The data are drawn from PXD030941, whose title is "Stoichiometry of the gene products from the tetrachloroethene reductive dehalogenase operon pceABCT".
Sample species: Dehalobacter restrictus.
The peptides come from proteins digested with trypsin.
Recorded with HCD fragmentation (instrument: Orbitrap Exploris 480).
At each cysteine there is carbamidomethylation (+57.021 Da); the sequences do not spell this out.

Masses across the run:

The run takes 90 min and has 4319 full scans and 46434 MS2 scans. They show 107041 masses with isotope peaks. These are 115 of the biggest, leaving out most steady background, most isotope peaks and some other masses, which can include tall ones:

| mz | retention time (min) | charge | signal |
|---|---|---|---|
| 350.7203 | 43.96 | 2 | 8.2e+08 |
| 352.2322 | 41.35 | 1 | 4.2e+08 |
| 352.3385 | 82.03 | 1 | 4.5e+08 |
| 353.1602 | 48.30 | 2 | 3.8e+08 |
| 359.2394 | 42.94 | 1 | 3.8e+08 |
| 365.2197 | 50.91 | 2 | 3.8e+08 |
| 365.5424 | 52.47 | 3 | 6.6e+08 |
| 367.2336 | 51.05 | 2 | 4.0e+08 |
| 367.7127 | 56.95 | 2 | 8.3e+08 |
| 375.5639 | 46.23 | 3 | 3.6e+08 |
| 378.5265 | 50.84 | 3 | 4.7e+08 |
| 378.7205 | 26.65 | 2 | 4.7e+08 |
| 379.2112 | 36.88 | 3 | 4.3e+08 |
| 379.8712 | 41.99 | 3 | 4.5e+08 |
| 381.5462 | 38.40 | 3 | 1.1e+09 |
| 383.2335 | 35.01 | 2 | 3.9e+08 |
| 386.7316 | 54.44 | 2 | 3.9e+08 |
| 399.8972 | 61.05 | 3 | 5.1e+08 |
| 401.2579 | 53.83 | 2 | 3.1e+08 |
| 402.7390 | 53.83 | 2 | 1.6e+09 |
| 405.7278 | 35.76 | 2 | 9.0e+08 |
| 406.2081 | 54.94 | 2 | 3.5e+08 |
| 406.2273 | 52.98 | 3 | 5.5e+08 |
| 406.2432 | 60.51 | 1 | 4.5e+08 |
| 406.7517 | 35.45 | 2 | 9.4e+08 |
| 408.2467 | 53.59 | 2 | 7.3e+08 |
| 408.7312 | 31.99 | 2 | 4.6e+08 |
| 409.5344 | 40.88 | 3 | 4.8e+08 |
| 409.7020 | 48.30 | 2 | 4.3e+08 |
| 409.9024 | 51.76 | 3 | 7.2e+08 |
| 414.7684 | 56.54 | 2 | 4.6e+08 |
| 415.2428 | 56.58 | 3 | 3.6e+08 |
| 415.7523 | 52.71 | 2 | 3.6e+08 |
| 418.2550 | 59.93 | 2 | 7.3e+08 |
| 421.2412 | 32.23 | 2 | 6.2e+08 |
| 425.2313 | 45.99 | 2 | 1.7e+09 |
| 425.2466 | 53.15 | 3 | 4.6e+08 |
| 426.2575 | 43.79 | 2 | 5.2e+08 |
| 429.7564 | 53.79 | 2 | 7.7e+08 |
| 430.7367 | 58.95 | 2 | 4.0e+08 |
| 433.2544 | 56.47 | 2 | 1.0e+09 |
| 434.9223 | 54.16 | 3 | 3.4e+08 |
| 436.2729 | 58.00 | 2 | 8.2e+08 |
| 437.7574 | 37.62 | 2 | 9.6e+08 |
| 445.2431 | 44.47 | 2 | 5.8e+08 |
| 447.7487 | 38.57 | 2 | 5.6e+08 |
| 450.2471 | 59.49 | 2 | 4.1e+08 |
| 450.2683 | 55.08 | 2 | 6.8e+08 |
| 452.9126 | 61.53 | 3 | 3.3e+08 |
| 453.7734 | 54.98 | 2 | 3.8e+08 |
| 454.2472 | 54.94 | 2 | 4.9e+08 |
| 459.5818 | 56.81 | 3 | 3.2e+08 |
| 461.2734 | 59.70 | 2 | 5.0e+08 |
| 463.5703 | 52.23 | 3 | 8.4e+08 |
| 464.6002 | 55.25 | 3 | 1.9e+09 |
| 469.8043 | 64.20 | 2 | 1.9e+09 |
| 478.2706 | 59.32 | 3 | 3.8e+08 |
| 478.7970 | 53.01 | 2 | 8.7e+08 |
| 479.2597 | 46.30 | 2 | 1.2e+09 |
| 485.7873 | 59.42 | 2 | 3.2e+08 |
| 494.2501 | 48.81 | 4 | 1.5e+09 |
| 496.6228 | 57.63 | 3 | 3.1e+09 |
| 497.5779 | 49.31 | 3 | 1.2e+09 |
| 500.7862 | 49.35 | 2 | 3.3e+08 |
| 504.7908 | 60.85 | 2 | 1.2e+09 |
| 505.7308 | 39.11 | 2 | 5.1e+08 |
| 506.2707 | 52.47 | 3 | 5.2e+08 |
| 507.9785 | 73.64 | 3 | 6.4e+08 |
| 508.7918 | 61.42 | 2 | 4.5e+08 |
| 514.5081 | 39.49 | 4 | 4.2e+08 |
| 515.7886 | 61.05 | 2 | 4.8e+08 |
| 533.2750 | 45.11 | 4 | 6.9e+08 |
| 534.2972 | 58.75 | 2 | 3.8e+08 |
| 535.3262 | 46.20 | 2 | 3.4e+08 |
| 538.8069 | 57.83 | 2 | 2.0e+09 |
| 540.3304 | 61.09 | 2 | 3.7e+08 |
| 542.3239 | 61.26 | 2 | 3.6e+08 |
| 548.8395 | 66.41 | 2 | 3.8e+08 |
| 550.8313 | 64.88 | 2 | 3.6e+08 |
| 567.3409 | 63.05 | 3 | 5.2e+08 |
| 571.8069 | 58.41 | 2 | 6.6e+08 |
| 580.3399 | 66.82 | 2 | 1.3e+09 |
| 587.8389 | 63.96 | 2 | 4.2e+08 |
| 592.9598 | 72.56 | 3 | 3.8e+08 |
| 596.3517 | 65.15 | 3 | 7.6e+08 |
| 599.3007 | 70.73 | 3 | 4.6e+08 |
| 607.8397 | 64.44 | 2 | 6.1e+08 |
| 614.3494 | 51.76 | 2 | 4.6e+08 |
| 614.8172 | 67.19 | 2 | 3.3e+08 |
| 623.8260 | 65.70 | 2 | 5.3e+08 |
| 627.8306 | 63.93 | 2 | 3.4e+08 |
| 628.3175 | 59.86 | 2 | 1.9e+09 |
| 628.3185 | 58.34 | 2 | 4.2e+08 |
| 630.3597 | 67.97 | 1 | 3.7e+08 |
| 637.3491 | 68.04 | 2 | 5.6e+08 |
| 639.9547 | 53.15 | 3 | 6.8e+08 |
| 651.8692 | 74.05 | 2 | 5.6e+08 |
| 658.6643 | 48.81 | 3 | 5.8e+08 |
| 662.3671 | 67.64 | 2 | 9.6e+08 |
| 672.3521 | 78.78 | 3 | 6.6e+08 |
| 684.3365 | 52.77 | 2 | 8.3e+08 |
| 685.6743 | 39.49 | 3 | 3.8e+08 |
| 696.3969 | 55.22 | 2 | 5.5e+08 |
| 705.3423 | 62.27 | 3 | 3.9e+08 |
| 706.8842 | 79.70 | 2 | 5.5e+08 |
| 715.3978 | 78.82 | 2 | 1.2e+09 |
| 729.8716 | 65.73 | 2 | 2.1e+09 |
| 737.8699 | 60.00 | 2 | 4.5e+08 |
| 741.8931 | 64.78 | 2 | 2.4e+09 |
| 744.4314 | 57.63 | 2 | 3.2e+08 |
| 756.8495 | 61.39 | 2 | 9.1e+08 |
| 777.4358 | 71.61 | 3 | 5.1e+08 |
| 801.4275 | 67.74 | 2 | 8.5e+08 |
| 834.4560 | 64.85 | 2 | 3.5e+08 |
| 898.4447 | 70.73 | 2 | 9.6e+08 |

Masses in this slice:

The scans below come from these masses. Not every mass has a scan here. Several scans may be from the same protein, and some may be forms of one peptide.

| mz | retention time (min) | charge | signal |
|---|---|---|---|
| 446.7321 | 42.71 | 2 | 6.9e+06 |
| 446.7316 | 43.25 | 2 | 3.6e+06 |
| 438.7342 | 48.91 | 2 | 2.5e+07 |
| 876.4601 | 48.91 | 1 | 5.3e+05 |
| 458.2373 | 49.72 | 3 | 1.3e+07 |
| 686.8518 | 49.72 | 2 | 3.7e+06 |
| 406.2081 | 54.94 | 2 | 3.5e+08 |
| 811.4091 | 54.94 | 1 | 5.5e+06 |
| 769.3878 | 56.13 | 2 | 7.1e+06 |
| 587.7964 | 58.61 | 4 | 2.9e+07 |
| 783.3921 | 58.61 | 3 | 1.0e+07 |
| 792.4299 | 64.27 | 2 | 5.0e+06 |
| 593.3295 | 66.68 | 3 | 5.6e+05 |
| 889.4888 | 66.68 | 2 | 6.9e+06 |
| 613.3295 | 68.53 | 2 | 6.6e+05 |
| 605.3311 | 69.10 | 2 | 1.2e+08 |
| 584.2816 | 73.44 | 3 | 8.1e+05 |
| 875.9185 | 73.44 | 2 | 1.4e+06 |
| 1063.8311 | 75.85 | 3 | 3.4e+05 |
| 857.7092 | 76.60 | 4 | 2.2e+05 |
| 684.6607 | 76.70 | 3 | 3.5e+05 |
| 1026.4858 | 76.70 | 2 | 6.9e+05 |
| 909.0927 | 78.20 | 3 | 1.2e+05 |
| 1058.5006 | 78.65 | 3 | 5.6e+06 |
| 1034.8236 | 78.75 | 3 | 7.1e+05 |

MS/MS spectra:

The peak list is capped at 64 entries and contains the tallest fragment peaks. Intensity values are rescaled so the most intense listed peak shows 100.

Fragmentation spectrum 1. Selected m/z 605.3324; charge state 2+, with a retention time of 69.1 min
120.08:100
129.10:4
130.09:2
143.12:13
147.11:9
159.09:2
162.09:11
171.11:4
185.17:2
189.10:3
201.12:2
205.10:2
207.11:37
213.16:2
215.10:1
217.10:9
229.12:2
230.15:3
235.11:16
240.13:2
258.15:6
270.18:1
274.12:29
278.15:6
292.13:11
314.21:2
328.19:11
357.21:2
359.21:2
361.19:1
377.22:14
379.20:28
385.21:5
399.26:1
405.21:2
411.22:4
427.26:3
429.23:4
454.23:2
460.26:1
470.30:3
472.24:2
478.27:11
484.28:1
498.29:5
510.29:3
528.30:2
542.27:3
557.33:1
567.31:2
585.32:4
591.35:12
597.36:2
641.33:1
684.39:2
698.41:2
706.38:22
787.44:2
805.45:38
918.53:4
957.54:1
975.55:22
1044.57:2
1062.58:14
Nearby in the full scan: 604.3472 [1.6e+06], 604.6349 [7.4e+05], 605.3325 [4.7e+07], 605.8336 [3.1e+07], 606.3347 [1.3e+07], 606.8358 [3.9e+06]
Rank 1: FSGIVDLVTMK, probability 99%
Protein: Elongation factor G (fusA, A0A857DG05)
Peak assignments: 147.11 -> y1; 278.15 -> y2; 379.20 -> y3; 478.27 -> y4; 591.35 -> y5; 706.38 -> y6; 805.45 -> y7; 918.53 -> y8; 975.55 -> y9; 1062.58 -> y10; 235.11 -> b2; 292.13 -> b3; 405.21 -> b4; 129.10 -> y1-H2O; 130.09 -> y1-NH3; 361.19 -> y3-H2O; 460.26 -> y4-H2O; 787.44 -> y7-H2O; 957.54 -> y9-H2O; 1044.57 -> y10-H2O; 217.10 -> b2-H2O; 274.12 -> b3-H2O; 207.11 -> a2; 377.22 -> a4; 143.12 -> int. GI-CO; 171.11 -> int. GI; 185.17 -> int. IV-CO; 201.12 -> int. VT; 213.16 -> int. IV; 215.10 -> int. VD; 229.12 -> int. DL; 240.13 -> int. SGI-H2O; 258.15 -> int. SGI; 270.18 -> int. GIV; 314.21 -> int. LVT; 328.19 -> int. IVD; 357.21 -> int. SGIV; 385.21 -> int. GIVD; 427.26 -> int. VDLV; 429.23 -> int. DLVT; 120.08 -> imm. F

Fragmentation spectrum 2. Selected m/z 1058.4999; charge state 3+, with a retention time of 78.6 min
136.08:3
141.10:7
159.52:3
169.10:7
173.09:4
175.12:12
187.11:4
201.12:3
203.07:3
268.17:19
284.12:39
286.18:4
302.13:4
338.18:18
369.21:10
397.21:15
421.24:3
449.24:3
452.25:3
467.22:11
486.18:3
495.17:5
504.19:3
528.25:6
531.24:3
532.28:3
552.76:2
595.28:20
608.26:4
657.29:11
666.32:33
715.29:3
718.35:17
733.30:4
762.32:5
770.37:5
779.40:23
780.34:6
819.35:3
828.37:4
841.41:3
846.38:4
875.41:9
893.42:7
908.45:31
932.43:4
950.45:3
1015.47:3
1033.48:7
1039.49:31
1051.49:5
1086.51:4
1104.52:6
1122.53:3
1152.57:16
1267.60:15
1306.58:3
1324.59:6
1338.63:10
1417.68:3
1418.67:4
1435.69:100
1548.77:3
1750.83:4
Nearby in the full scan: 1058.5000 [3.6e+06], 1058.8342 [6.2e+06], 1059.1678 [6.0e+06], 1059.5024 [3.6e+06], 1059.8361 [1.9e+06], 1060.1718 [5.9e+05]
Rank 1: ATIYTDDLGTASDVSDIPADLMELAQEYR, probability 99%
Protein: Elongation factor G (fusA, A0A857DG05)
Peak assignments: 175.12 -> y1; 338.18 -> y2; 467.22 -> y3; 595.28 -> y4; 666.32 -> y5; 779.40 -> y6; 908.45 -> y7; 1039.49 -> y8; 1152.57 -> y9; 1267.60 -> y10; 1338.63 -> y11; 1435.69 -> y12; 718.35 -> y12²⁺; 1548.77 -> y13; 1750.83 -> y15; 173.09 -> b2; 286.18 -> b3; 449.24 -> b4; 780.34 -> b7; 893.42 -> b8; 950.45 -> b9; 1051.49 -> b10; 1122.53 -> b11; 1324.59 -> b13; 1417.68 -> y12-H2O; 1418.67 -> y12-NH3; 268.17 -> b3-H2O; 532.28 -> b5-H2O; 762.32 -> b7-H2O; 875.41 -> b8-H2O; 932.43 -> b9-H2O; 1033.48 -> b10-H2O; 1104.52 -> b11-H2O; 1306.58 -> b13-H2O; 421.24 -> a4; 141.10 -> int. PA-CO; 169.10 -> int. PA; 187.11 -> int. VS; 203.07 -> int. SD; 284.12 -> int. PAD; 302.13 -> int. SDV; 397.21 -> int. DIPA; 495.17 -> int. YTDD; 528.25 -> int. PADLM; 657.29 -> int. PADLME; 136.08 -> imm. Y

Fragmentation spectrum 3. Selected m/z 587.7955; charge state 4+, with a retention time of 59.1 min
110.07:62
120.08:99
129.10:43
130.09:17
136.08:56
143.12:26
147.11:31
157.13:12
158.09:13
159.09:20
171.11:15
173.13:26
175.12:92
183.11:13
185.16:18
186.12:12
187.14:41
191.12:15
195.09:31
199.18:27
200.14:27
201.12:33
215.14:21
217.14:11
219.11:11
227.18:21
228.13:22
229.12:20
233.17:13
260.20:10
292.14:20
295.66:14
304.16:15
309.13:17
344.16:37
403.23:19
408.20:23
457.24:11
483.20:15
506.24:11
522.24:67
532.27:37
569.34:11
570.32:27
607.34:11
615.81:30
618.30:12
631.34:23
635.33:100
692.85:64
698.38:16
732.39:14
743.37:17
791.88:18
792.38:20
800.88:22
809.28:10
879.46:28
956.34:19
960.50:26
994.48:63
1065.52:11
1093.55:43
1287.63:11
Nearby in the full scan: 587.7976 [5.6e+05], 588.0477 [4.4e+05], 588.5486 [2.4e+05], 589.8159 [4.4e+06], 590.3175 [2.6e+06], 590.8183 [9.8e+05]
Rank 1: GHNVNIIDTPGHVDFTVEVER, probability 99%
Protein: Elongation factor G (fusA, A0A857DG05)
Peak assignments: 175.12 -> y1; 304.16 -> y2; 403.23 -> y3; 532.27 -> y4; 631.34 -> y5; 732.39 -> y6; 879.46 -> y7; 994.48 -> y8; 1093.55 -> y9; 615.81 -> y10²⁺; 1287.63 -> y11; 692.85 -> y12²⁺; 743.37 -> y13²⁺; 800.88 -> y14²⁺; 195.09 -> b2; 309.13 -> b3; 408.20 -> b4; 522.24 -> b5; 635.33 -> b6; 158.09 -> y1-NH3; 791.88 -> y14-H2O²⁺; 792.38 -> y14-NH3²⁺; 618.30 -> b6-NH3; 173.13 -> int. TV-CO; 183.11 -> int. TV-H2O; 199.18 -> int. II-CO; 200.14 -> int. NI-CO; 201.12 -> int. TV; 227.18 -> int. II; 228.13 -> int. NI; 229.12 -> int. ID; 292.14 -> int. PGH; 506.24 -> int. PGHVD; 110.07 -> imm. H; 120.08 -> imm. F

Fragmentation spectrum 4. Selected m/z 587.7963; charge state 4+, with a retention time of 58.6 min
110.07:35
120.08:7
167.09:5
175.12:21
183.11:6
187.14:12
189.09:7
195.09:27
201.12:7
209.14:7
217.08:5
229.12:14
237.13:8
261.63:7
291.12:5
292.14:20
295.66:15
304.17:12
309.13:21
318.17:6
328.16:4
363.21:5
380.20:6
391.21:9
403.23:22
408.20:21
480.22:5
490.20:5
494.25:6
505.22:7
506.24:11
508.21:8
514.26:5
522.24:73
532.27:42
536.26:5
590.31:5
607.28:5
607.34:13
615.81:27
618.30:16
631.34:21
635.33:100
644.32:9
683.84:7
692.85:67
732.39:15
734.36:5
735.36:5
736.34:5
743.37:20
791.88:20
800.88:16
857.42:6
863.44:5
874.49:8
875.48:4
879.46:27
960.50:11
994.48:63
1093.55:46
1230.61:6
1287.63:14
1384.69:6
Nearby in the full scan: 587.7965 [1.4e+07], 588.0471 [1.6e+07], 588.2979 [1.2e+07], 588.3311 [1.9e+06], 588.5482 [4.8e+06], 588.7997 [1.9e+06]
The same precursor as scan 3. Shared peaks include scan 3's y7, y8, y9, y10²⁺, y11, y12²⁺, y13²⁺ and y14²⁺.
Rank 1: GHNVNIIDTPGHVDFTVEVER, probability 99%
Protein: Elongation factor G (fusA, A0A857DG05)
Peak assignments: 175.12 -> y1; 403.23 -> y3; 532.27 -> y4; 631.34 -> y5; 732.39 -> y6; 879.46 -> y7; 994.48 -> y8; 1093.55 -> y9; 1230.61 -> y10; 615.81 -> y10²⁺; 1287.63 -> y11; 644.32 -> y11²⁺; 1384.69 -> y12; 692.85 -> y12²⁺; 743.37 -> y13²⁺; 800.88 -> y14²⁺; 857.42 -> y15²⁺; 195.09 -> b2; 309.13 -> b3; 408.20 -> b4; 522.24 -> b5; 261.63 -> b5²⁺; 635.33 -> b6; 318.17 -> b6²⁺; 863.44 -> b8; 735.36 -> b14²⁺; 514.26 -> y4-H2O; 683.84 -> y12-H2O²⁺; 734.36 -> y13-H2O²⁺; 791.88 -> y14-H2O²⁺; 291.12 -> b3-H2O; 505.22 -> b5-NH3; 618.30 -> b6-NH3; 167.09 -> a2; 380.20 -> a4; 494.25 -> a5; 183.11 -> int. TV-H2O; 189.09 -> int. DT-CO; 201.12 -> int. TV; 209.14 -> int. HV-CO; 217.08 -> int. DT; 229.12 -> int. ID; 237.13 -> int. HV; 292.14 -> int. PGH; 328.16 -> int. NVN; 391.21 -> int. PGHV; 506.24 -> int. PGHVD; 110.07 -> imm. H; 120.08 -> imm. F

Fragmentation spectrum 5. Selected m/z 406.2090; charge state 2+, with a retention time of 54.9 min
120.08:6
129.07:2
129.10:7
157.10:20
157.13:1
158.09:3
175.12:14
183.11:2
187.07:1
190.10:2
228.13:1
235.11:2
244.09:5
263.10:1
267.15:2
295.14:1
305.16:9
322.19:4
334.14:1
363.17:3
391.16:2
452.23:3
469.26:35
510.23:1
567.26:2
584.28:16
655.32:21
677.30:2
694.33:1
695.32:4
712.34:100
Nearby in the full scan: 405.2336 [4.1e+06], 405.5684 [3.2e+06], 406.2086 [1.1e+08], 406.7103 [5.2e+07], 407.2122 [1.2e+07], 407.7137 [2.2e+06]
Rank 1: VGADFFR, probability 99%
Protein: Elongation factor G (fusA, A0A857DG05)
Peak assignments: 175.12 -> y1; 322.19 -> y2; 469.26 -> y3; 584.28 -> y4; 655.32 -> y5; 712.34 -> y6; 157.10 -> b2; 228.13 -> b3; 158.09 -> y1-NH3; 305.16 -> y2-NH3; 452.23 -> y3-NH3; 567.26 -> y4-NH3; 694.33 -> y6-H2O; 695.32 -> y6-NH3; 129.10 -> a2; 129.07 -> int. GA; 187.07 -> int. AD; 235.11 -> int. DF-CO; 244.09 -> int. GAD; 263.10 -> int. DF; 267.15 -> int. FF-CO; 295.14 -> int. FF; 334.14 -> int. ADF; 391.16 -> int. GADF; 120.08 -> imm. F

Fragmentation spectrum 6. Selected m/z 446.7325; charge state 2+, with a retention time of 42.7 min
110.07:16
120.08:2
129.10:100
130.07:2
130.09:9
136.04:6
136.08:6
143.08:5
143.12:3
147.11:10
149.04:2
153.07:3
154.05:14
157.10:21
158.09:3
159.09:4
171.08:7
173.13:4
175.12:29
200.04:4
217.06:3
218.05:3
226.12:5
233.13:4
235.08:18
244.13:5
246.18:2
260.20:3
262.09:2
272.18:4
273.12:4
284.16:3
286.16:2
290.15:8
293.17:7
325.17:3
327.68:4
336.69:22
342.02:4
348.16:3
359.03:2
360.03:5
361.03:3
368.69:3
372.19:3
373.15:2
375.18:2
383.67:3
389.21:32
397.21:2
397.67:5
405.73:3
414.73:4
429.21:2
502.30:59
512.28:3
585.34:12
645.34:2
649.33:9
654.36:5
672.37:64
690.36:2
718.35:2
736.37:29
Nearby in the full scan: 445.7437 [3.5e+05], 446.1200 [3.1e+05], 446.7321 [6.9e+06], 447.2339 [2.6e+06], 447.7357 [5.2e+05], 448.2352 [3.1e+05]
Rank 1: GVSM[Oxidation]IVDR, probability 99%
Protein: Elongation factor G (fusA, A0A857DG05)
Peak assignments: 175.12 -> y1; 290.15 -> y2; 389.21 -> y3; 502.30 -> y4; 649.33 -> y5; 325.17 -> y5²⁺; 736.37 -> y6; 368.69 -> y6²⁺; 157.10 -> b2; 244.13 -> b3; 158.09 -> y1-NH3; 273.12 -> y2-NH3; 372.19 -> y3-NH3; 585.34 -> y5-CH4SO; 293.17 -> y5-CH4SO²⁺; 672.37 -> y6-CH4SO; 336.69 -> y6-CH4SO²⁺; 226.12 -> b3-H2O; 373.15 -> b4-H2O; 129.10 -> a2; 414.73 -> precursor-CH4SO²⁺; 217.06 -> int. SM[Oxidation]-H2O; 235.08 -> int. SM[Oxidation]; 348.16 -> int. SM[Oxidation]I

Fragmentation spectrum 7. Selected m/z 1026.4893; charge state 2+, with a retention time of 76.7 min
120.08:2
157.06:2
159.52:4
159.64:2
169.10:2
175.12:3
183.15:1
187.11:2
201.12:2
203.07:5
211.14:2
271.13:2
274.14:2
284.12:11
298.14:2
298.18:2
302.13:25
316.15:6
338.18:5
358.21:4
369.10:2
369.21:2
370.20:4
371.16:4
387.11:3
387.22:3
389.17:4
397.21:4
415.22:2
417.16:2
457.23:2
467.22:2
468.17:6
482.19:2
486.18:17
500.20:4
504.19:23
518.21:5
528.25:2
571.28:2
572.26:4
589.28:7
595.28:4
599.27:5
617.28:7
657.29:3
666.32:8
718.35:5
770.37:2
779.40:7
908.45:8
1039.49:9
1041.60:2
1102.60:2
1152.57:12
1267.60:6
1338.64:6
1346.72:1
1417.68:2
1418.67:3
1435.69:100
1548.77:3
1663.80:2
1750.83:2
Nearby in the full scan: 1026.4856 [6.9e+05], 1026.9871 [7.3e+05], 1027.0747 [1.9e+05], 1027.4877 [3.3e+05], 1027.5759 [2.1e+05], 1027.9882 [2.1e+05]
Compared with scan 2, this peptide measures about 1121.51 Da lighter. Recurring here: that scan's y8, y9, y10, y11, y12, y12²⁺, y13 and y15.
Rank 1: SDVSDIPADLMELAQEYR, probability 90%
Protein: Elongation factor G (fusA, A0A857DG05)
Peak assignments: 175.12 -> y1; 338.18 -> y2; 467.22 -> y3; 595.28 -> y4; 666.32 -> y5; 779.40 -> y6; 908.45 -> y7; 1039.49 -> y8; 1152.57 -> y9; 1267.60 -> y10; 1338.64 -> y11; 1435.69 -> y12; 718.35 -> y12²⁺; 1548.77 -> y13; 1663.80 -> y14; 1750.83 -> y15; 203.07 -> b2; 302.13 -> b3; 389.17 -> b4; 504.19 -> b5; 617.28 -> b6; 1417.68 -> y12-H2O; 1418.67 -> y12-NH3; 284.12 -> b3-H2O; 371.16 -> b4-H2O; 486.18 -> b5-H2O; 599.27 -> b6-H2O; 274.14 -> a3; 589.28 -> a6; 169.10 -> int. PA; 183.15 -> int. IP-CO; 187.11 -> int. VS; 211.14 -> int. IP; 298.14 -> int. SDI-H2O; 316.15 -> int. SDI; 397.21 -> int. DIPA; 415.22 -> int. VSDI; 417.16 -> int. DVSD; 528.25 -> int. PADLM; 657.29 -> int. PADLME

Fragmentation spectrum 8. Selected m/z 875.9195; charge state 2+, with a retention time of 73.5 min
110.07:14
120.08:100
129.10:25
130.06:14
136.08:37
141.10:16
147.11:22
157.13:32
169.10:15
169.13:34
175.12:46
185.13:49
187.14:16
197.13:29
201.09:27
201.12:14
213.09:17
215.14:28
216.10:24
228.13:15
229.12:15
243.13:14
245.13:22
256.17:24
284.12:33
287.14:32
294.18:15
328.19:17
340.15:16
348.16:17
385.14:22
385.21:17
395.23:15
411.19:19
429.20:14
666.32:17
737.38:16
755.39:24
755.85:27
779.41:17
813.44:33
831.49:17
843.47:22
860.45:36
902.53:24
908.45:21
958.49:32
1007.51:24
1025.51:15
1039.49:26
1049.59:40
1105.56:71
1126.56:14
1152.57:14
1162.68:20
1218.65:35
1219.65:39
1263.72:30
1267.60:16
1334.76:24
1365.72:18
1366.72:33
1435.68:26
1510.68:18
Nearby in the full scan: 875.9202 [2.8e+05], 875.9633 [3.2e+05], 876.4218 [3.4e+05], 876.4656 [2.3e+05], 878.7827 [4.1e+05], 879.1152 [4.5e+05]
Relative to scan 7, the neutral mass is about 301.14 Da lighter. Shared peaks include scan 7's y1, y5, y6, y7, y8, y9, y10 and y12.
Rank 1: SDIPADLMELAQEYR, probability 90%
Protein: Elongation factor G (fusA, A0A857DG05)
Peak assignments: 175.12 -> y1; 666.32 -> y5; 779.41 -> y6; 908.45 -> y7; 1039.49 -> y8; 1152.57 -> y9; 1267.60 -> y10; 1435.68 -> y12; 136.08 -> imm. Y

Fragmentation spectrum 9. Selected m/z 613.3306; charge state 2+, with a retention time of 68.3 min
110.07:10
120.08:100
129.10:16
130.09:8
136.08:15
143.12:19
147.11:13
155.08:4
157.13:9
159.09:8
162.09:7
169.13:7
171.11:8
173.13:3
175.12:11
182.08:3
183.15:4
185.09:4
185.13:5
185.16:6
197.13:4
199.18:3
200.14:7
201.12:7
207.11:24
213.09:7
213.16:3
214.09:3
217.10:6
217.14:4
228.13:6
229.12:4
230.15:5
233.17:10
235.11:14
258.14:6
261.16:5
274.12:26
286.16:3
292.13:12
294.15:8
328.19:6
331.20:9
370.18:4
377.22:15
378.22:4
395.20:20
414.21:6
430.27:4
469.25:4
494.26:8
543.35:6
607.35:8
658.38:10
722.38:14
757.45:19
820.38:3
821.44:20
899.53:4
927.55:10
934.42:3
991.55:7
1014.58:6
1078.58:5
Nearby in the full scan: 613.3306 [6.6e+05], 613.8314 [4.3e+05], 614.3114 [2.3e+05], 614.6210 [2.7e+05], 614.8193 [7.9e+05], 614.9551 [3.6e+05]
Against scan 1, this peptide measures about 16.00 Da heavier. Recurring here: scan 1's b2, b3 and y1. Shifted by that mass: that scan's y2 to 294.15, y3 to 395.20, y4 to 494.26, y5 to 607.35, y6 to 722.38.
Rank 1: FSGIVDLVTM[Oxidation]K, probability 99%
Protein: Elongation factor G (fusA, A0A857DG05)
Peak assignments: 147.11 -> y1; 294.15 -> y2; 395.20 -> y3; 494.26 -> y4; 607.35 -> y5; 722.38 -> y6; 821.44 -> y7; 991.55 -> y9; 1078.58 -> y10; 235.11 -> b2; 292.13 -> b3; 129.10 -> y1-H2O; 130.09 -> y1-NH3; 230.15 -> y2-CH4SO; 331.20 -> y3-CH4SO; 430.27 -> y4-CH4SO; 543.35 -> y5-CH4SO; 658.38 -> y6-CH4SO; 757.45 -> y7-CH4SO; 927.55 -> y9-CH4SO; 1014.58 -> y10-CH4SO; 217.10 -> b2-H2O; 274.12 -> b3-H2O; 207.11 -> a2; 143.12 -> int. GI-CO; 171.11 -> int. GI; 173.13 -> int. VT-CO; 185.16 -> int. IV-CO; 201.12 -> int. VT; 213.16 -> int. IV; 229.12 -> int. DL; 258.14 -> int. SGI; 328.19 -> int. IVD; 120.08 -> imm. F

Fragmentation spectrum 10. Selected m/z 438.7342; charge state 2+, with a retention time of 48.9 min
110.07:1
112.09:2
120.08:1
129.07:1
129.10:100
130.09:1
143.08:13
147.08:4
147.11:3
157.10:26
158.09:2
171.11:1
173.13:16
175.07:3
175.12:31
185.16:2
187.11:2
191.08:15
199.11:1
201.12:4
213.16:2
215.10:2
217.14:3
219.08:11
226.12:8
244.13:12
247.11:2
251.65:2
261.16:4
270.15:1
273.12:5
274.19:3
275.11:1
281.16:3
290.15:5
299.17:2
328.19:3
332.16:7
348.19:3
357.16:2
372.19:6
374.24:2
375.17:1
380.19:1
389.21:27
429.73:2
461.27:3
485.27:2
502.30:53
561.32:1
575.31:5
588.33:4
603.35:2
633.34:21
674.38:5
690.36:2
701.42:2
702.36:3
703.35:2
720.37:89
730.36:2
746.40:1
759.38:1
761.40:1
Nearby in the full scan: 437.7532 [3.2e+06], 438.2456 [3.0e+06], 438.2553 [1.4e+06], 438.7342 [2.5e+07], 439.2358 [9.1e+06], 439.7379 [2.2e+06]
Against scan 6, the neutral mass is about 16.00 Da lighter. The peaks in common include that scan's b2, b3, y1, y2, y3 and y4. Moved by the same mass: that scan's y5 to 633.34, y6 to 720.37.
Rank 1: GVSMIVDR, probability 99%
Protein: Elongation factor G (fusA, A0A857DG05)
Peak assignments: 175.12 -> y1; 290.15 -> y2; 389.21 -> y3; 502.30 -> y4; 251.65 -> y4²⁺; 633.34 -> y5; 720.37 -> y6; 157.10 -> b2; 244.13 -> b3; 375.17 -> b4; 158.09 -> y1-NH3; 273.12 -> y2-NH3; 372.19 -> y3-NH3; 485.27 -> y4-NH3; 703.35 -> y6-NH3; 226.12 -> b3-H2O; 357.16 -> b4-H2O; 129.10 -> a2; 429.73 -> precursor-H2O²⁺; 185.16 -> int. IV-CO; 187.11 -> int. VS; 191.08 -> int. SM-CO; 213.16 -> int. IV; 215.10 -> int. VD; 219.08 -> int. SM; 328.19 -> int. IVD; 332.16 -> int. SMI; 112.09 -> imm. R-NH3

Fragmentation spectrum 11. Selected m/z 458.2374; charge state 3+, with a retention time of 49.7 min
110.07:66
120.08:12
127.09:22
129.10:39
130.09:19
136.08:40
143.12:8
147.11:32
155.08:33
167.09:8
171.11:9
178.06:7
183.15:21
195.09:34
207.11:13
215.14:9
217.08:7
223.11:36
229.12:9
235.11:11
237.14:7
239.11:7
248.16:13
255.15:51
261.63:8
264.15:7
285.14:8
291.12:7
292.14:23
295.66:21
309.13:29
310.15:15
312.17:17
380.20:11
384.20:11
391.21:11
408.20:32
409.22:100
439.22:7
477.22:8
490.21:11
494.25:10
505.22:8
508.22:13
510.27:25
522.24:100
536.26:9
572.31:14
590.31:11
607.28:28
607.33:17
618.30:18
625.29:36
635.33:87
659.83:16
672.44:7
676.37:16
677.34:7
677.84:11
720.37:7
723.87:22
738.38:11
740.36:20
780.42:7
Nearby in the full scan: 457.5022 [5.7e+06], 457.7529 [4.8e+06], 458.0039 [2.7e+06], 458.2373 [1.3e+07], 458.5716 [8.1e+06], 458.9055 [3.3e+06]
Against scan 3, this peptide measures about 975.46 Da lighter. The peaks in common include that scan's b2, b3, b4, b5 and b6. Moved by the same mass: that scan's y11 to 312.17 (y3 here).
Rank 1: GHNVNIIDTPGHV, probability 99%
Protein: Elongation factor G (fusA, A0A857DG05)
Peak assignments: 255.15 -> y2; 312.17 -> y3; 409.22 -> y4; 510.27 -> y5; 625.29 -> y6; 738.38 -> y7; 195.09 -> b2; 309.13 -> b3; 408.20 -> b4; 522.24 -> b5; 261.63 -> b5²⁺; 635.33 -> b6; 237.14 -> y2-H2O; 391.21 -> y4-H2O; 607.28 -> y6-H2O; 720.37 -> y7-H2O; 291.12 -> b3-H2O; 505.22 -> b5-NH3; 618.30 -> b6-NH3; 167.09 -> a2; 380.20 -> a4; 494.25 -> a5; 607.33 -> a6; 127.09 -> int. PG-CO; 155.08 -> int. PG; 217.08 -> int. DT; 229.12 -> int. ID; 292.14 -> int. PGH; 110.07 -> imm. H

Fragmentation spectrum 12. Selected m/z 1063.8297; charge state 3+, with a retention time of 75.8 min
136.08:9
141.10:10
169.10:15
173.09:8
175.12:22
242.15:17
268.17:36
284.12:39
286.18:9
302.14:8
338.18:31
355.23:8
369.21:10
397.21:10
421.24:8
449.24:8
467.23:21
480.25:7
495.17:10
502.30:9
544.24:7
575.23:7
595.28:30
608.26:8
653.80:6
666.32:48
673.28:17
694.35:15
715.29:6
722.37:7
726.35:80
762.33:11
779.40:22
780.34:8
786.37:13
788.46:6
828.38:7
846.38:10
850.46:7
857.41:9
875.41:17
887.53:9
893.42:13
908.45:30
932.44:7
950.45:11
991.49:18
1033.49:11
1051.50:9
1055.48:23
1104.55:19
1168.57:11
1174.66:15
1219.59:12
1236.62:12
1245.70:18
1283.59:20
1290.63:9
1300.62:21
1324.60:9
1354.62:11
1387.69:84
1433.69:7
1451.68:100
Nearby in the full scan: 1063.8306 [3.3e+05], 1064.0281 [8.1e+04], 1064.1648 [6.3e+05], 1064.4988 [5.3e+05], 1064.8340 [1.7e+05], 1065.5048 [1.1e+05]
Against scan 2, the neutral mass is about 15.99 Da heavier. Shared peaks include that scan's b13, y1, y2, y3, y4, y5, y6 and y7. Shifted by that mass: that scan's y8 to 1055.48, y9 to 1168.57, y10 to 1283.59, y11 to 1354.62, y12 to 1451.68.
Rank 1: ATIYTDDLGTASDVSDIPADLM[Oxidation]ELAQEYR, probability 99%
Protein: Elongation factor G (fusA, A0A857DG05)
Peak assignments: 175.12 -> y1; 338.18 -> y2; 467.23 -> y3; 595.28 -> y4; 666.32 -> y5; 779.40 -> y6; 908.45 -> y7; 1055.48 -> y8; 1168.57 -> y9; 1283.59 -> y10; 1354.62 -> y11; 1451.68 -> y12; 726.35 -> y12²⁺; 173.09 -> b2; 286.18 -> b3; 449.24 -> b4; 780.34 -> b7; 893.42 -> b8; 950.45 -> b9; 1051.50 -> b10; 1324.60 -> b13; 991.49 -> y8-CH4SO; 1219.59 -> y10-CH4SO; 1290.63 -> y11-CH4SO; 1387.69 -> y12-CH4SO; 694.35 -> y12-CH4SO²⁺; 268.17 -> b3-H2O; 762.33 -> b7-H2O; 875.41 -> b8-H2O; 932.44 -> b9-H2O; 1033.49 -> b10-H2O; 421.24 -> a4; 141.10 -> int. PA-CO; 169.10 -> int. PA; 284.12 -> int. PAD; 302.14 -> int. SDV; 397.21 -> int. DIPA; 495.17 -> int. YTDD; 544.24 -> int. PADLM[Oxidation]; 673.28 -> int. PADLM[Oxidation]E; 136.08 -> imm. Y

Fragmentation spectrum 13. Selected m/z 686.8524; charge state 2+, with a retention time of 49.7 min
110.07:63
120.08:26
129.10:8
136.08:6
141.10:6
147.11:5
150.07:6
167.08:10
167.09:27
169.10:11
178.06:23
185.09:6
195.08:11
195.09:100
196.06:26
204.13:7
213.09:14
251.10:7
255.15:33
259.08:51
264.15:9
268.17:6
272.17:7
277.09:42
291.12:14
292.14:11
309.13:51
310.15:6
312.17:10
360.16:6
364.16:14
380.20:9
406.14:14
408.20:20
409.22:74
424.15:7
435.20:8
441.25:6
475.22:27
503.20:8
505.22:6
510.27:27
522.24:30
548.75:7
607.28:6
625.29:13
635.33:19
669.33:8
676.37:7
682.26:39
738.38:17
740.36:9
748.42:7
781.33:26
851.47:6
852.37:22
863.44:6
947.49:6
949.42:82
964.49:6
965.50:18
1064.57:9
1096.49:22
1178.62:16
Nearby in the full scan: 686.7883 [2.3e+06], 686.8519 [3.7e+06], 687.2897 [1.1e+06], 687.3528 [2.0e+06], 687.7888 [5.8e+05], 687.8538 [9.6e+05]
Same neutral mass as scan 11, at another charge and at about the same time. Shared peaks include scan 11's b5, b6, y2, y3, y4, y5, y6 and y7.
Rank 1: GHNVNIIDTPGHV, probability 99%
Protein: Elongation factor G (fusA, A0A857DG05)
Peak assignments: 255.15 -> y2; 312.17 -> y3; 409.22 -> y4; 510.27 -> y5; 625.29 -> y6; 738.38 -> y7; 851.47 -> y8; 965.50 -> y9; 1064.57 -> y10; 1178.62 -> y11; 195.09 -> b2; 309.13 -> b3; 408.20 -> b4; 522.24 -> b5; 635.33 -> b6; 748.42 -> b7; 863.44 -> b8; 964.49 -> b9; 947.49 -> y9-H2O; 291.12 -> b3-H2O; 505.22 -> b5-NH3; 167.09 -> a2; 380.20 -> a4; 292.14 -> int. PGH; 441.25 -> int. NVNI; 110.07 -> imm. H

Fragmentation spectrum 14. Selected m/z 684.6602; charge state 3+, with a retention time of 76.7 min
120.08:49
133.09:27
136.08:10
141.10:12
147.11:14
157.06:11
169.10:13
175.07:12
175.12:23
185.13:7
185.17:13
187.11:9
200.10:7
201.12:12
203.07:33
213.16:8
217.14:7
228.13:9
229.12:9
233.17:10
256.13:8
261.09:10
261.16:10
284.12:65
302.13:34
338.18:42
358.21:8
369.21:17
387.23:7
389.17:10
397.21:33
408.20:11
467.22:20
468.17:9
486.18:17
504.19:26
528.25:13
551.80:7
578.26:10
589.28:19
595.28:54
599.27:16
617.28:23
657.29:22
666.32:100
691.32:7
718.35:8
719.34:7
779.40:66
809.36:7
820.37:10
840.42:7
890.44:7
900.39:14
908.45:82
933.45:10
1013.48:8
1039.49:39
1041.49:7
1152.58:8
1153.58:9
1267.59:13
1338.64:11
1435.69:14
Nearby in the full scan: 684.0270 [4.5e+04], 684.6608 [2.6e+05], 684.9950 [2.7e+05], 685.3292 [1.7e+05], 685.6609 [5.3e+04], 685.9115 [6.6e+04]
The same neutral mass as scan 7, at another charge and at about the same time. Shared peaks include scan 7's y6, y7, y8, y9, y10, y11, y12 and y12²⁺.
Rank 1: SDVSDIPADLMELAQEYR, probability 99%
Protein: Elongation factor G (fusA, A0A857DG05)
Peak assignments: 175.12 -> y1; 338.18 -> y2; 467.22 -> y3; 595.28 -> y4; 666.32 -> y5; 779.40 -> y6; 908.45 -> y7; 1039.49 -> y8; 1152.58 -> y9; 1267.59 -> y10; 1338.64 -> y11; 1435.69 -> y12; 718.35 -> y12²⁺; 203.07 -> b2; 302.13 -> b3; 389.17 -> b4; 504.19 -> b5; 617.28 -> b6; 900.39 -> b9; 1013.48 -> b10; 578.26 -> y4-NH3; 890.44 -> y7-H2O; 284.12 -> b3-H2O; 486.18 -> b5-H2O; 599.27 -> b6-H2O; 175.07 -> a2; 589.28 -> a6; 141.10 -> int. PA-CO; 169.10 -> int. PA; 185.13 -> int. LA; 187.11 -> int. VS; 200.10 -> int. AQ; 201.12 -> int. DI-CO; 229.12 -> int. DI; 261.09 -> int. ME; 397.21 -> int. DIPA; 528.25 -> int. PADLM; 657.29 -> int. PADLME; 136.08 -> imm. Y; 1153.58 -> y9 isotope

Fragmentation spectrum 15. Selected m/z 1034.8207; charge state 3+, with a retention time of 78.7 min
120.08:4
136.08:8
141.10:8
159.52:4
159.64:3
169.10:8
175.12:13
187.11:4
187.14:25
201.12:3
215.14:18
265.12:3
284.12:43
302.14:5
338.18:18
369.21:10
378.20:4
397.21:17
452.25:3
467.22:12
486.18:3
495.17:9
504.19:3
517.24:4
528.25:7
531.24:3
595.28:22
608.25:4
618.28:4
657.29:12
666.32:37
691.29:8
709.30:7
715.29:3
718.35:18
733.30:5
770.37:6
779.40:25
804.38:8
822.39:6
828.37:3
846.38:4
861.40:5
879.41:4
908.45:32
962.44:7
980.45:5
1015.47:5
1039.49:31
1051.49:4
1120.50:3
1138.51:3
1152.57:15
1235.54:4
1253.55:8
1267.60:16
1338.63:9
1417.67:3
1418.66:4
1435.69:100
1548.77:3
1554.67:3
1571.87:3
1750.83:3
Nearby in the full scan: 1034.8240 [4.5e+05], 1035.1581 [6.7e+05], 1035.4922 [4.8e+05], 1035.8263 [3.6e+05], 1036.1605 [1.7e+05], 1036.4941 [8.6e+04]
Relative to scan 2, this peptide measures about 71.04 Da lighter. Shared peaks include scan 2's y8, y9, y10, y11, y12, y12²⁺, y13 and y15. Shifted by that mass: that scan's b3 to 215.14 (b2 here), b4 to 378.20 (b3 here), b7 to 709.30 (b6 here), b8 to 822.39 (b7 here), b9 to 879.41 (b8 here).
Rank 1: TIYTDDLGTASDVSDIPADLMELAQEYR, probability 99%
Protein: Elongation factor G (fusA, A0A857DG05)
Peak assignments: 175.12 -> y1; 338.18 -> y2; 467.22 -> y3; 595.28 -> y4; 666.32 -> y5; 779.40 -> y6; 908.45 -> y7; 1039.49 -> y8; 1152.57 -> y9; 1267.60 -> y10; 1338.63 -> y11; 1435.69 -> y12; 718.35 -> y12²⁺; 1548.77 -> y13; 1750.83 -> y15; 215.14 -> b2; 378.20 -> b3; 709.30 -> b6; 822.39 -> b7; 879.41 -> b8; 980.45 -> b9; 1051.49 -> b10; 1253.55 -> b12; 1554.67 -> b15; 1417.67 -> y12-H2O; 1418.66 -> y12-NH3; 691.29 -> b6-H2O; 804.38 -> b7-H2O; 861.40 -> b8-H2O; 962.44 -> b9-H2O; 1235.54 -> b12-H2O; 187.14 -> a2; 141.10 -> int. PA-CO; 169.10 -> int. PA; 187.11 -> int. VS; 265.12 -> int. YT; 284.12 -> int. PAD; 302.14 -> int. SDV; 397.21 -> int. DIPA; 495.17 -> int. YTDD; 528.25 -> int. PADLM; 657.29 -> int. PADLME; 136.08 -> imm. Y

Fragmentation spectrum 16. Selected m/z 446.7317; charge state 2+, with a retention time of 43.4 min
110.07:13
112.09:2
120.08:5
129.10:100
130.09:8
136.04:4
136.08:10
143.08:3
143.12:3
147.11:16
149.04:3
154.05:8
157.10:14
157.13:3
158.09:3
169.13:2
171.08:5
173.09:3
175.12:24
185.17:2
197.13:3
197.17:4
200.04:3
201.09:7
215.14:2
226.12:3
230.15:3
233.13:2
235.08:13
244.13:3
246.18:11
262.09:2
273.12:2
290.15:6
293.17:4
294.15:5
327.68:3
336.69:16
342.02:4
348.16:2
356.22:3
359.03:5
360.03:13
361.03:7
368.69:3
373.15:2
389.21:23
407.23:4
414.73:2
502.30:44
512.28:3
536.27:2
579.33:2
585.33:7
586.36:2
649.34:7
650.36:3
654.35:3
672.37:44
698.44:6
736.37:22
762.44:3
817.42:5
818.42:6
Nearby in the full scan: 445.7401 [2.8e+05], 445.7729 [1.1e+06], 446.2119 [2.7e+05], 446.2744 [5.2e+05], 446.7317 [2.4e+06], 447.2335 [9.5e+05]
The same precursor as scan 6. The peaks in common include scan 6's b3, y1, y2, y3, y4, y5, y6 and y6²⁺.
Rank 1: GVSM[Oxidation]IVDR, probability 99%
Protein: Elongation factor G (fusA, A0A857DG05)
Peak assignments: 175.12 -> y1; 290.15 -> y2; 389.21 -> y3; 502.30 -> y4; 649.34 -> y5; 736.37 -> y6; 368.69 -> y6²⁺; 157.10 -> b2; 244.13 -> b3; 158.09 -> y1-NH3; 273.12 -> y2-NH3; 672.37 -> y6-CH4SO; 336.69 -> y6-CH4SO²⁺; 817.42 -> y7-H2O; 226.12 -> b3-H2O; 373.15 -> b4-H2O; 129.10 -> a2; 414.73 -> precursor-CH4SO²⁺; 235.08 -> int. SM[Oxidation]; 348.16 -> int. SM[Oxidation]I; 112.09 -> imm. R-NH3; 818.42 -> y7-H2O isotope

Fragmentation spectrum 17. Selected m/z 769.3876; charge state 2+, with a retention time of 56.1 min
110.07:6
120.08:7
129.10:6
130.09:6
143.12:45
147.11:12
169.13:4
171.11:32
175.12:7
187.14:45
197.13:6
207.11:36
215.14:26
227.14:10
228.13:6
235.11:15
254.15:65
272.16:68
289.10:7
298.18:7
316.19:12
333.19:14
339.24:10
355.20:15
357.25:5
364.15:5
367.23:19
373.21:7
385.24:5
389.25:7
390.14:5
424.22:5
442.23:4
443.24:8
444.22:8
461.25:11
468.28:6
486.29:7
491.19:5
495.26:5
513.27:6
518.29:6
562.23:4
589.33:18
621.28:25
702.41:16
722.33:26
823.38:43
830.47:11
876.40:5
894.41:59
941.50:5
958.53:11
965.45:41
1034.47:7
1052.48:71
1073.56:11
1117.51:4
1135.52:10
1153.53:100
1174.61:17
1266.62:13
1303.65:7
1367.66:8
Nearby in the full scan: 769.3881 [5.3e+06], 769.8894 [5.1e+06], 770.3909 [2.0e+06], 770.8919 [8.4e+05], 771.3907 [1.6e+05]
Rank 1: GITITSAATTCQWK, probability 99%
Protein: Elongation factor G (fusA, A0A857DG05)
Peak assignments: 147.11 -> y1; 333.19 -> y2; 461.25 -> y3; 621.28 -> y4; 722.33 -> y5; 823.38 -> y6; 894.41 -> y7; 965.45 -> y8; 1052.48 -> y9; 1153.53 -> y10; 1266.62 -> y11; 1367.66 -> y12; 171.11 -> b2; 272.16 -> b3; 385.24 -> b4; 486.29 -> b5; 129.10 -> y1-H2O; 130.09 -> y1-NH3; 443.24 -> y3-H2O; 444.22 -> y3-NH3; 876.40 -> y7-H2O; 1034.47 -> y9-H2O; 1135.52 -> y10-H2O; 254.15 -> b3-H2O; 367.23 -> b4-H2O; 468.28 -> b5-H2O; 143.12 -> a2; 357.25 -> a4; 187.14 -> int. IT-CO; 197.13 -> int. IT-H2O; 215.14 -> int. IT; 289.10 -> int. CQ; 298.18 -> int. TIT-H2O; 316.19 -> int. TIT; 373.21 -> int. ITSA; 390.14 -> int. TCQ; 491.19 -> int. TTCQ

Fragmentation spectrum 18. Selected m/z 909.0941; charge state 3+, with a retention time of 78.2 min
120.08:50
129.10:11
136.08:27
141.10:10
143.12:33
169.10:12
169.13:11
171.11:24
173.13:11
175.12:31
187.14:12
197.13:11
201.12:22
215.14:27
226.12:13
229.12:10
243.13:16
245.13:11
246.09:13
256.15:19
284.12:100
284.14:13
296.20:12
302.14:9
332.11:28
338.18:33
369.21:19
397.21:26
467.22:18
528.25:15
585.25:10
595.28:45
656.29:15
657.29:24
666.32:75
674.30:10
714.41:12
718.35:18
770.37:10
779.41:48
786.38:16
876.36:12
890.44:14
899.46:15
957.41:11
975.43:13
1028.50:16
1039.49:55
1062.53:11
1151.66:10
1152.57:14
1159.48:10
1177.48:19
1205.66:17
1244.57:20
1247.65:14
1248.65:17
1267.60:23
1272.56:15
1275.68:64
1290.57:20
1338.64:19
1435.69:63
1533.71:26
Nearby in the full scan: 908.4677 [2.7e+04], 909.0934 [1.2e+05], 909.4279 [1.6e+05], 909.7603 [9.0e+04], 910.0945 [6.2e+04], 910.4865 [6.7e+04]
Relative to scan 15, the neutral mass is about 377.18 Da lighter. The peaks in common include scan 15's y5, y6, y8, y9, y10, y11, y12 and y12²⁺. Moved by the same mass: that scan's b6 to 332.11 (b3 here), b10 to 674.30 (b7 here), b12 to 876.36 (b9 here), b15 to 1177.48 (b12 here).
Rank 1: TDDLGTASDVSDIPADLMELAQEYR, probability 90%
Protein: Elongation factor G (fusA, A0A857DG05)
Peak assignments: 175.12 -> y1; 338.18 -> y2; 467.22 -> y3; 595.28 -> y4; 666.32 -> y5; 779.41 -> y6; 1039.49 -> y8; 1152.57 -> y9; 1267.60 -> y10; 1338.64 -> y11; 1435.69 -> y12; 718.35 -> y12²⁺; 332.11 -> b3; 674.30 -> b7; 876.36 -> b9; 975.43 -> b10; 1177.48 -> b12; 1290.57 -> b13; 890.44 -> y7-H2O; 585.25 -> b6-H2O; 656.29 -> b7-H2O; 957.41 -> b10-H2O; 1159.48 -> b12-H2O; 1272.56 -> b13-H2O; 141.10 -> int. PA-CO; 143.12 -> int. LG-CO; 169.10 -> int. PA; 171.11 -> int. LG; 201.12 -> int. DL-CO; 215.14 -> int. EL-CO; 229.12 -> int. DL; 243.13 -> int. EL; 245.13 -> int. LM; 284.12 -> int. PAD; 302.14 -> int. SDV; 397.21 -> int. DIPA; 528.25 -> int. PADLM; 657.29 -> int. PADLME; 136.08 -> imm. Y

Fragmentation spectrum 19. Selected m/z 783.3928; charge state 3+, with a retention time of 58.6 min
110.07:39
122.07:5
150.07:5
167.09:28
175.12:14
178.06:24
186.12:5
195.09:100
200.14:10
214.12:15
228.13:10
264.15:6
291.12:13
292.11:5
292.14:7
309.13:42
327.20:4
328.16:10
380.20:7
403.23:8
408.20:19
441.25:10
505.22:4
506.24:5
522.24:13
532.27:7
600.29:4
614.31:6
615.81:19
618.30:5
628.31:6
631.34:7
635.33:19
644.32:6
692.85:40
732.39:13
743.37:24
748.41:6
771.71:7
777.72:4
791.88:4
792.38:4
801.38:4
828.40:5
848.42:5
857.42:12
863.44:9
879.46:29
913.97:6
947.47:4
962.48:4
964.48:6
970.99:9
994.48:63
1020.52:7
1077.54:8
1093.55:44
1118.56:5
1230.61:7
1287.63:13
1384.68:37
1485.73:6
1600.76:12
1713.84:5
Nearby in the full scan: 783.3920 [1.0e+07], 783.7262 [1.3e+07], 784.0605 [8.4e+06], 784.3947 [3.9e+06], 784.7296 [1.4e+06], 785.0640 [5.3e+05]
The same neutral mass as scan 4, at another charge and at about the same time. The peaks in common include that scan's y10, y10²⁺, y11, y11²⁺, y12, y12²⁺, y13²⁺ and y15²⁺.
Rank 1: GHNVNIIDTPGHVDFTVEVER, probability 99%
Protein: Elongation factor G (fusA, A0A857DG05)
Peak assignments: 175.12 -> y1; 403.23 -> y3; 532.27 -> y4; 631.34 -> y5; 732.39 -> y6; 879.46 -> y7; 994.48 -> y8; 1093.55 -> y9; 1230.61 -> y10; 615.81 -> y10²⁺; 1287.63 -> y11; 644.32 -> y11²⁺; 1384.68 -> y12; 692.85 -> y12²⁺; 1485.73 -> y13; 743.37 -> y13²⁺; 1600.76 -> y14; 1713.84 -> y15; 857.42 -> y15²⁺; 913.97 -> y16²⁺; 970.99 -> y17²⁺; 1020.52 -> y18²⁺; 1077.54 -> y19²⁺; 195.09 -> b2; 309.13 -> b3; 408.20 -> b4; 522.24 -> b5; 635.33 -> b6; 748.41 -> b7; 863.44 -> b8; 964.48 -> b9; 1118.56 -> b11; 628.31 -> b12²⁺; 614.31 -> y5-NH3; 791.88 -> y14-H2O²⁺; 848.42 -> y15-H2O²⁺; 962.48 -> y17-NH3²⁺; 291.12 -> b3-H2O; 292.11 -> b3-NH3; 505.22 -> b5-NH3; 618.30 -> b6-NH3; 167.09 -> a2; 380.20 -> a4; 777.72 -> precursor-NH3³⁺; 186.12 -> int. NV-CO; 200.14 -> int. NI-CO; 214.12 -> int. NV; 228.13 -> int. NI; 292.14 -> int. PGH; 327.20 -> int. VNI; 328.16 -> int. NVN; 441.25 -> int. NVNI; 506.24 -> int. PGHVD; 110.07 -> imm. H; 792.38 -> y14-H2O²⁺ isotope

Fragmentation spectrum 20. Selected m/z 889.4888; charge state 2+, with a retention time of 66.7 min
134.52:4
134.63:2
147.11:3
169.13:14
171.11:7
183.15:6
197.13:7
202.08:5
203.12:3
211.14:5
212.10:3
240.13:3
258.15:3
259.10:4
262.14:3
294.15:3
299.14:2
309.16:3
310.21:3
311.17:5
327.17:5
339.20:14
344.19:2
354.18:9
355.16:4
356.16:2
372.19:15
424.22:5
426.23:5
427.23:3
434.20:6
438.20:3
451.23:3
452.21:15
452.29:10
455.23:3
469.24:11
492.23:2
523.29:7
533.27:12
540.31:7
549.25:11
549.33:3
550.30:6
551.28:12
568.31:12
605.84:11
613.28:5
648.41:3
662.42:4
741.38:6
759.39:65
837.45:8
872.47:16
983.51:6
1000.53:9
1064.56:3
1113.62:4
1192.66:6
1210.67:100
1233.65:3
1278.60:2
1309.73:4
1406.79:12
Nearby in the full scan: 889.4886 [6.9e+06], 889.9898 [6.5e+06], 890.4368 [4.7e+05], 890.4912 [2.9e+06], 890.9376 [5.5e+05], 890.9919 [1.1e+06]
Rank 1: LGSNPVPIQLPIGTEDK, probability 99%
Protein: Elongation factor G (fusA, A0A857DG05)
Peak assignments: 147.11 -> y1; 262.14 -> y2; 492.23 -> y4; 549.25 -> y5; 759.39 -> y7; 872.47 -> y8; 1000.53 -> y9; 1113.62 -> y10; 1210.67 -> y11; 605.84 -> y11²⁺; 1309.73 -> y12; 1406.79 -> y13; 171.11 -> b2; 258.15 -> b3; 372.19 -> b4; 469.24 -> b5; 568.31 -> b6; 741.38 -> y7-H2O; 983.51 -> y9-NH3; 1192.66 -> y11-H2O; 240.13 -> b3-H2O; 354.18 -> b4-H2O; 355.16 -> b4-NH3; 451.23 -> b5-H2O; 452.21 -> b5-NH3; 550.30 -> b6-H2O; 551.28 -> b6-NH3; 344.19 -> a4; 540.31 -> a6; 169.13 -> int. PV-CO; 183.15 -> int. PI-CO; 197.13 -> int. PV; 202.08 -> int. SN; 211.14 -> int. PI; 212.10 -> int. NP; 259.10 -> int. GSN; 299.14 -> int. SNP; 310.21 -> int. VPI; 311.17 -> int. NPV; 339.20 -> int. PIQ; 356.16 -> int. GSNP; 452.29 -> int. PIQL; 613.28 -> int. PIGTED; 648.41 -> int. PVPIQL; 662.42 -> int. PIQLPI

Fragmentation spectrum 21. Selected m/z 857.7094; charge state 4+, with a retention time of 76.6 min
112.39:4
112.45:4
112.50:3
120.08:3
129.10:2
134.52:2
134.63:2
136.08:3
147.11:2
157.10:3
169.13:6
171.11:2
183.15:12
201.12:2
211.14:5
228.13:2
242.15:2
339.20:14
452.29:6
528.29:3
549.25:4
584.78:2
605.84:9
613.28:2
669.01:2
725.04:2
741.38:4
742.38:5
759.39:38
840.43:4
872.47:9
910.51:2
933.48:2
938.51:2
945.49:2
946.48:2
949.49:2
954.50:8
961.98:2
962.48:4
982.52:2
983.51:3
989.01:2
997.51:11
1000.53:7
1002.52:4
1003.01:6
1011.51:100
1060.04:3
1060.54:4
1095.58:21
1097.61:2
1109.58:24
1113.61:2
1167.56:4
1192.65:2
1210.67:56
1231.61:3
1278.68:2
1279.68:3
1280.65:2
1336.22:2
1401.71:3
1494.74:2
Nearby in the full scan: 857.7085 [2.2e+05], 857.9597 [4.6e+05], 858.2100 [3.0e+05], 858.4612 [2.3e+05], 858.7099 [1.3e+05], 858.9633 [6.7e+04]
Against scan 20, this peptide measures about 1649.85 Da heavier. Shared peaks include that scan's y1, y5, y7, y8, y9, y10, y11 and y11²⁺.
Rank 1: VGADFFRGVSMIVDRLGSNPVPIQLPIGTEDK, probability 99%
Protein: Elongation factor G (fusA, A0A857DG05)
Peak assignments: 147.11 -> y1; 549.25 -> y5; 759.39 -> y7; 872.47 -> y8; 1000.53 -> y9; 1113.61 -> y10; 1210.67 -> y11; 605.84 -> y11²⁺; 157.10 -> b2; 228.13 -> b3; 949.49 -> b9; 1167.56 -> b11; 1280.65 -> b12; 1494.74 -> b14; 954.50 -> b18²⁺; 1011.51 -> b19²⁺; 1060.04 -> b20²⁺; 1109.58 -> b21²⁺; 1278.68 -> b24²⁺; 741.38 -> y7-H2O; 982.52 -> y9-H2O; 983.51 -> y9-NH3; 1192.65 -> y11-H2O; 945.49 -> b18-H2O²⁺; 1002.52 -> b19-H2O²⁺; 1003.01 -> b19-NH3²⁺; 129.10 -> a2; 171.11 -> int. LG; 183.15 -> int. PI-CO; 211.14 -> int. PI; 242.15 -> int. IQ; 339.20 -> int. PIQ; 452.29 -> int. PIQL; 613.28 -> int. PIGTED; 120.08 -> imm. F; 1060.54 -> b20²⁺ isotope

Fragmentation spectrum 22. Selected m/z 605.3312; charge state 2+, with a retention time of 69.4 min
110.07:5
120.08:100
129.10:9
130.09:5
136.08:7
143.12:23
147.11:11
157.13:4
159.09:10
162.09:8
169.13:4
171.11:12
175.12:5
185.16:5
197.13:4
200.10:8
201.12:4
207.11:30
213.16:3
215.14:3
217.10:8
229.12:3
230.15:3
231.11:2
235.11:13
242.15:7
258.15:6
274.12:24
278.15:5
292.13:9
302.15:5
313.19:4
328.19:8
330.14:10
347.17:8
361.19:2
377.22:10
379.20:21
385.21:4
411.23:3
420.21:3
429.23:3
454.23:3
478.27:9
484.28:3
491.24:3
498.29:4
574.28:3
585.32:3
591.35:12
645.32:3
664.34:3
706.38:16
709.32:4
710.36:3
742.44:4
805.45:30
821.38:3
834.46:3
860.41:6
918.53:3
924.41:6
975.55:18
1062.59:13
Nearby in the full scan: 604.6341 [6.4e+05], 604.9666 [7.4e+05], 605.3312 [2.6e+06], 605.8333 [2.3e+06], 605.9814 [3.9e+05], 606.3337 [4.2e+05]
The same precursor as scan 1 and at about the same time. Shared peaks include scan 1's y3, y4, y5, y6, y7, y8, y9 and y10.
Rank 1: FSGIVDLVTMK, probability 99%
Protein: Elongation factor G (fusA, A0A857DG05)
Peak assignments: 147.11 -> y1; 278.15 -> y2; 379.20 -> y3; 478.27 -> y4; 591.35 -> y5; 706.38 -> y6; 805.45 -> y7; 918.53 -> y8; 975.55 -> y9; 1062.59 -> y10; 235.11 -> b2; 292.13 -> b3; 129.10 -> y1-H2O; 130.09 -> y1-NH3; 361.19 -> y3-H2O; 217.10 -> b2-H2O; 274.12 -> b3-H2O; 207.11 -> a2; 185.16 -> int. IV-CO; 201.12 -> int. VT; 213.16 -> int. IV; 229.12 -> int. DL; 258.15 -> int. SGI; 328.19 -> int. IVD; 385.21 -> int. GIVD; 429.23 -> int. DLVT; 120.08 -> imm. F
Apparently also in the isolation window: AVAAVFDTISQAM[Oxidation]ASGEK [z=3] - 171.11 -> b2; 242.15 -> b3; 313.19 -> b4; 420.21 -> y4; 491.24 -> y5; 709.32 -> y7; 924.41 -> y9

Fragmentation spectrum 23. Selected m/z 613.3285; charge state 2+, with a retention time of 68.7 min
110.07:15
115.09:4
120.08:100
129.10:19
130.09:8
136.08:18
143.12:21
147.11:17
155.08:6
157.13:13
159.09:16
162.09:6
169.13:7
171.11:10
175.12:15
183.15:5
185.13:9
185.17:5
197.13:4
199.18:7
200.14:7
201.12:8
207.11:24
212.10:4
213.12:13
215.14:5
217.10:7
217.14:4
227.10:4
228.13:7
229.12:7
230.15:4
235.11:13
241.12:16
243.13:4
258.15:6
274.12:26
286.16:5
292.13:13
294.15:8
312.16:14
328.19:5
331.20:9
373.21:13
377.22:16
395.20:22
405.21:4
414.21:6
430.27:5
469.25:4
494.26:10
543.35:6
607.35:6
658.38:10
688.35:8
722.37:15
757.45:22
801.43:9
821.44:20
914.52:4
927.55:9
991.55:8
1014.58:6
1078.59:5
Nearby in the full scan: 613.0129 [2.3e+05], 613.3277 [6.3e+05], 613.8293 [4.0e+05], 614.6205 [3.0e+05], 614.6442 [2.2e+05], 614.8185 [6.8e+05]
Same precursor as scan 9 and at about the same time. Shared peaks include that scan's y2, y3, y4, y5, y6, y7, y9 and y10.
Rank 1: FSGIVDLVTM[Oxidation]K, probability 99%
Protein: Elongation factor G (fusA, A0A857DG05)
Peak assignments: 147.11 -> y1; 294.15 -> y2; 395.20 -> y3; 494.26 -> y4; 607.35 -> y5; 722.37 -> y6; 821.44 -> y7; 991.55 -> y9; 1078.59 -> y10; 235.11 -> b2; 292.13 -> b3; 405.21 -> b4; 129.10 -> y1-H2O; 130.09 -> y1-NH3; 230.15 -> y2-CH4SO; 331.20 -> y3-CH4SO; 430.27 -> y4-CH4SO; 543.35 -> y5-CH4SO; 658.38 -> y6-CH4SO; 757.45 -> y7-CH4SO; 927.55 -> y9-CH4SO; 1014.58 -> y10-CH4SO; 217.10 -> b2-H2O; 274.12 -> b3-H2O; 207.11 -> a2; 377.22 -> a4; 143.12 -> int. GI-CO; 171.11 -> int. GI; 201.12 -> int. VT; 229.12 -> int. DL; 258.15 -> int. SGI; 328.19 -> int. IVD; 120.08 -> imm. F

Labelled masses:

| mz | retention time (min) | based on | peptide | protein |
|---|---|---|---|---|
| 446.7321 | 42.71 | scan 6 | GVSM[Oxidation]IVDR | fusA |
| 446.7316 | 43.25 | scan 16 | GVSM[Oxidation]IVDR | fusA |
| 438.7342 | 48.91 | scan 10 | GVSMIVDR | fusA |
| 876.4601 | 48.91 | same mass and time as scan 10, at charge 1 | GVSMIVDR | fusA |
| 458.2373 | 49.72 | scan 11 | GHNVNIIDTPGHV | fusA |
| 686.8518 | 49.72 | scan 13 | GHNVNIIDTPGHV | fusA |
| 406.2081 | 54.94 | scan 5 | VGADFFR | fusA |
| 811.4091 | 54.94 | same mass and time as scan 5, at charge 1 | VGADFFR | fusA |
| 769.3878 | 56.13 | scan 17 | GITITSAATTCQWK | fusA |
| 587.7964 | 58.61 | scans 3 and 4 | GHNVNIIDTPGHVDFTVEVER | fusA |
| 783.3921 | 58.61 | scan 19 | GHNVNIIDTPGHVDFTVEVER | fusA |
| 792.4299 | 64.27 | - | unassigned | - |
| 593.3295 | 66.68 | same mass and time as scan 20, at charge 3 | LGSNPVPIQLPIGTEDK | fusA |
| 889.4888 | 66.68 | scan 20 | LGSNPVPIQLPIGTEDK | fusA |
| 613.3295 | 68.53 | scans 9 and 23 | FSGIVDLVTM[Oxidation]K | fusA |
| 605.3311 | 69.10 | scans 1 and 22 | FSGIVDLVTMK | fusA |
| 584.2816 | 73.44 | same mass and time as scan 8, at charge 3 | SDIPADLMELAQEYR | fusA |
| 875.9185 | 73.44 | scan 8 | SDIPADLMELAQEYR | fusA |
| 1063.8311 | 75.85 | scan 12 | ATIYTDDLGTASDVSDIPADLM[Oxidation]ELAQEYR | fusA |
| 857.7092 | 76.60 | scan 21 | VGADFFRGVSMIVDRLGSNPVPIQLPIGTEDK | fusA |
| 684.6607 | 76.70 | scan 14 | SDVSDIPADLMELAQEYR | fusA |
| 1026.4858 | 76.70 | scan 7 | SDVSDIPADLMELAQEYR | fusA |
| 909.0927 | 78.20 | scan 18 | TDDLGTASDVSDIPADLMELAQEYR | fusA |
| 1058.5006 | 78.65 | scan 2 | ATIYTDDLGTASDVSDIPADLMELAQEYR | fusA |
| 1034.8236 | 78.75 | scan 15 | TIYTDDLGTASDVSDIPADLMELAQEYR | fusA |

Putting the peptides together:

- Scans 1, 2, 3, 4, 5, 6, 7, 8, 9, 10, 11, 12, 13, 14, 15, 16, 17, 18, 19, 20, 21, 22 and 23: 13 peptides of Elongation factor G (fusA, A0A857DG05). These scans cover residues 60-94 and 140-211 of its 692 residues.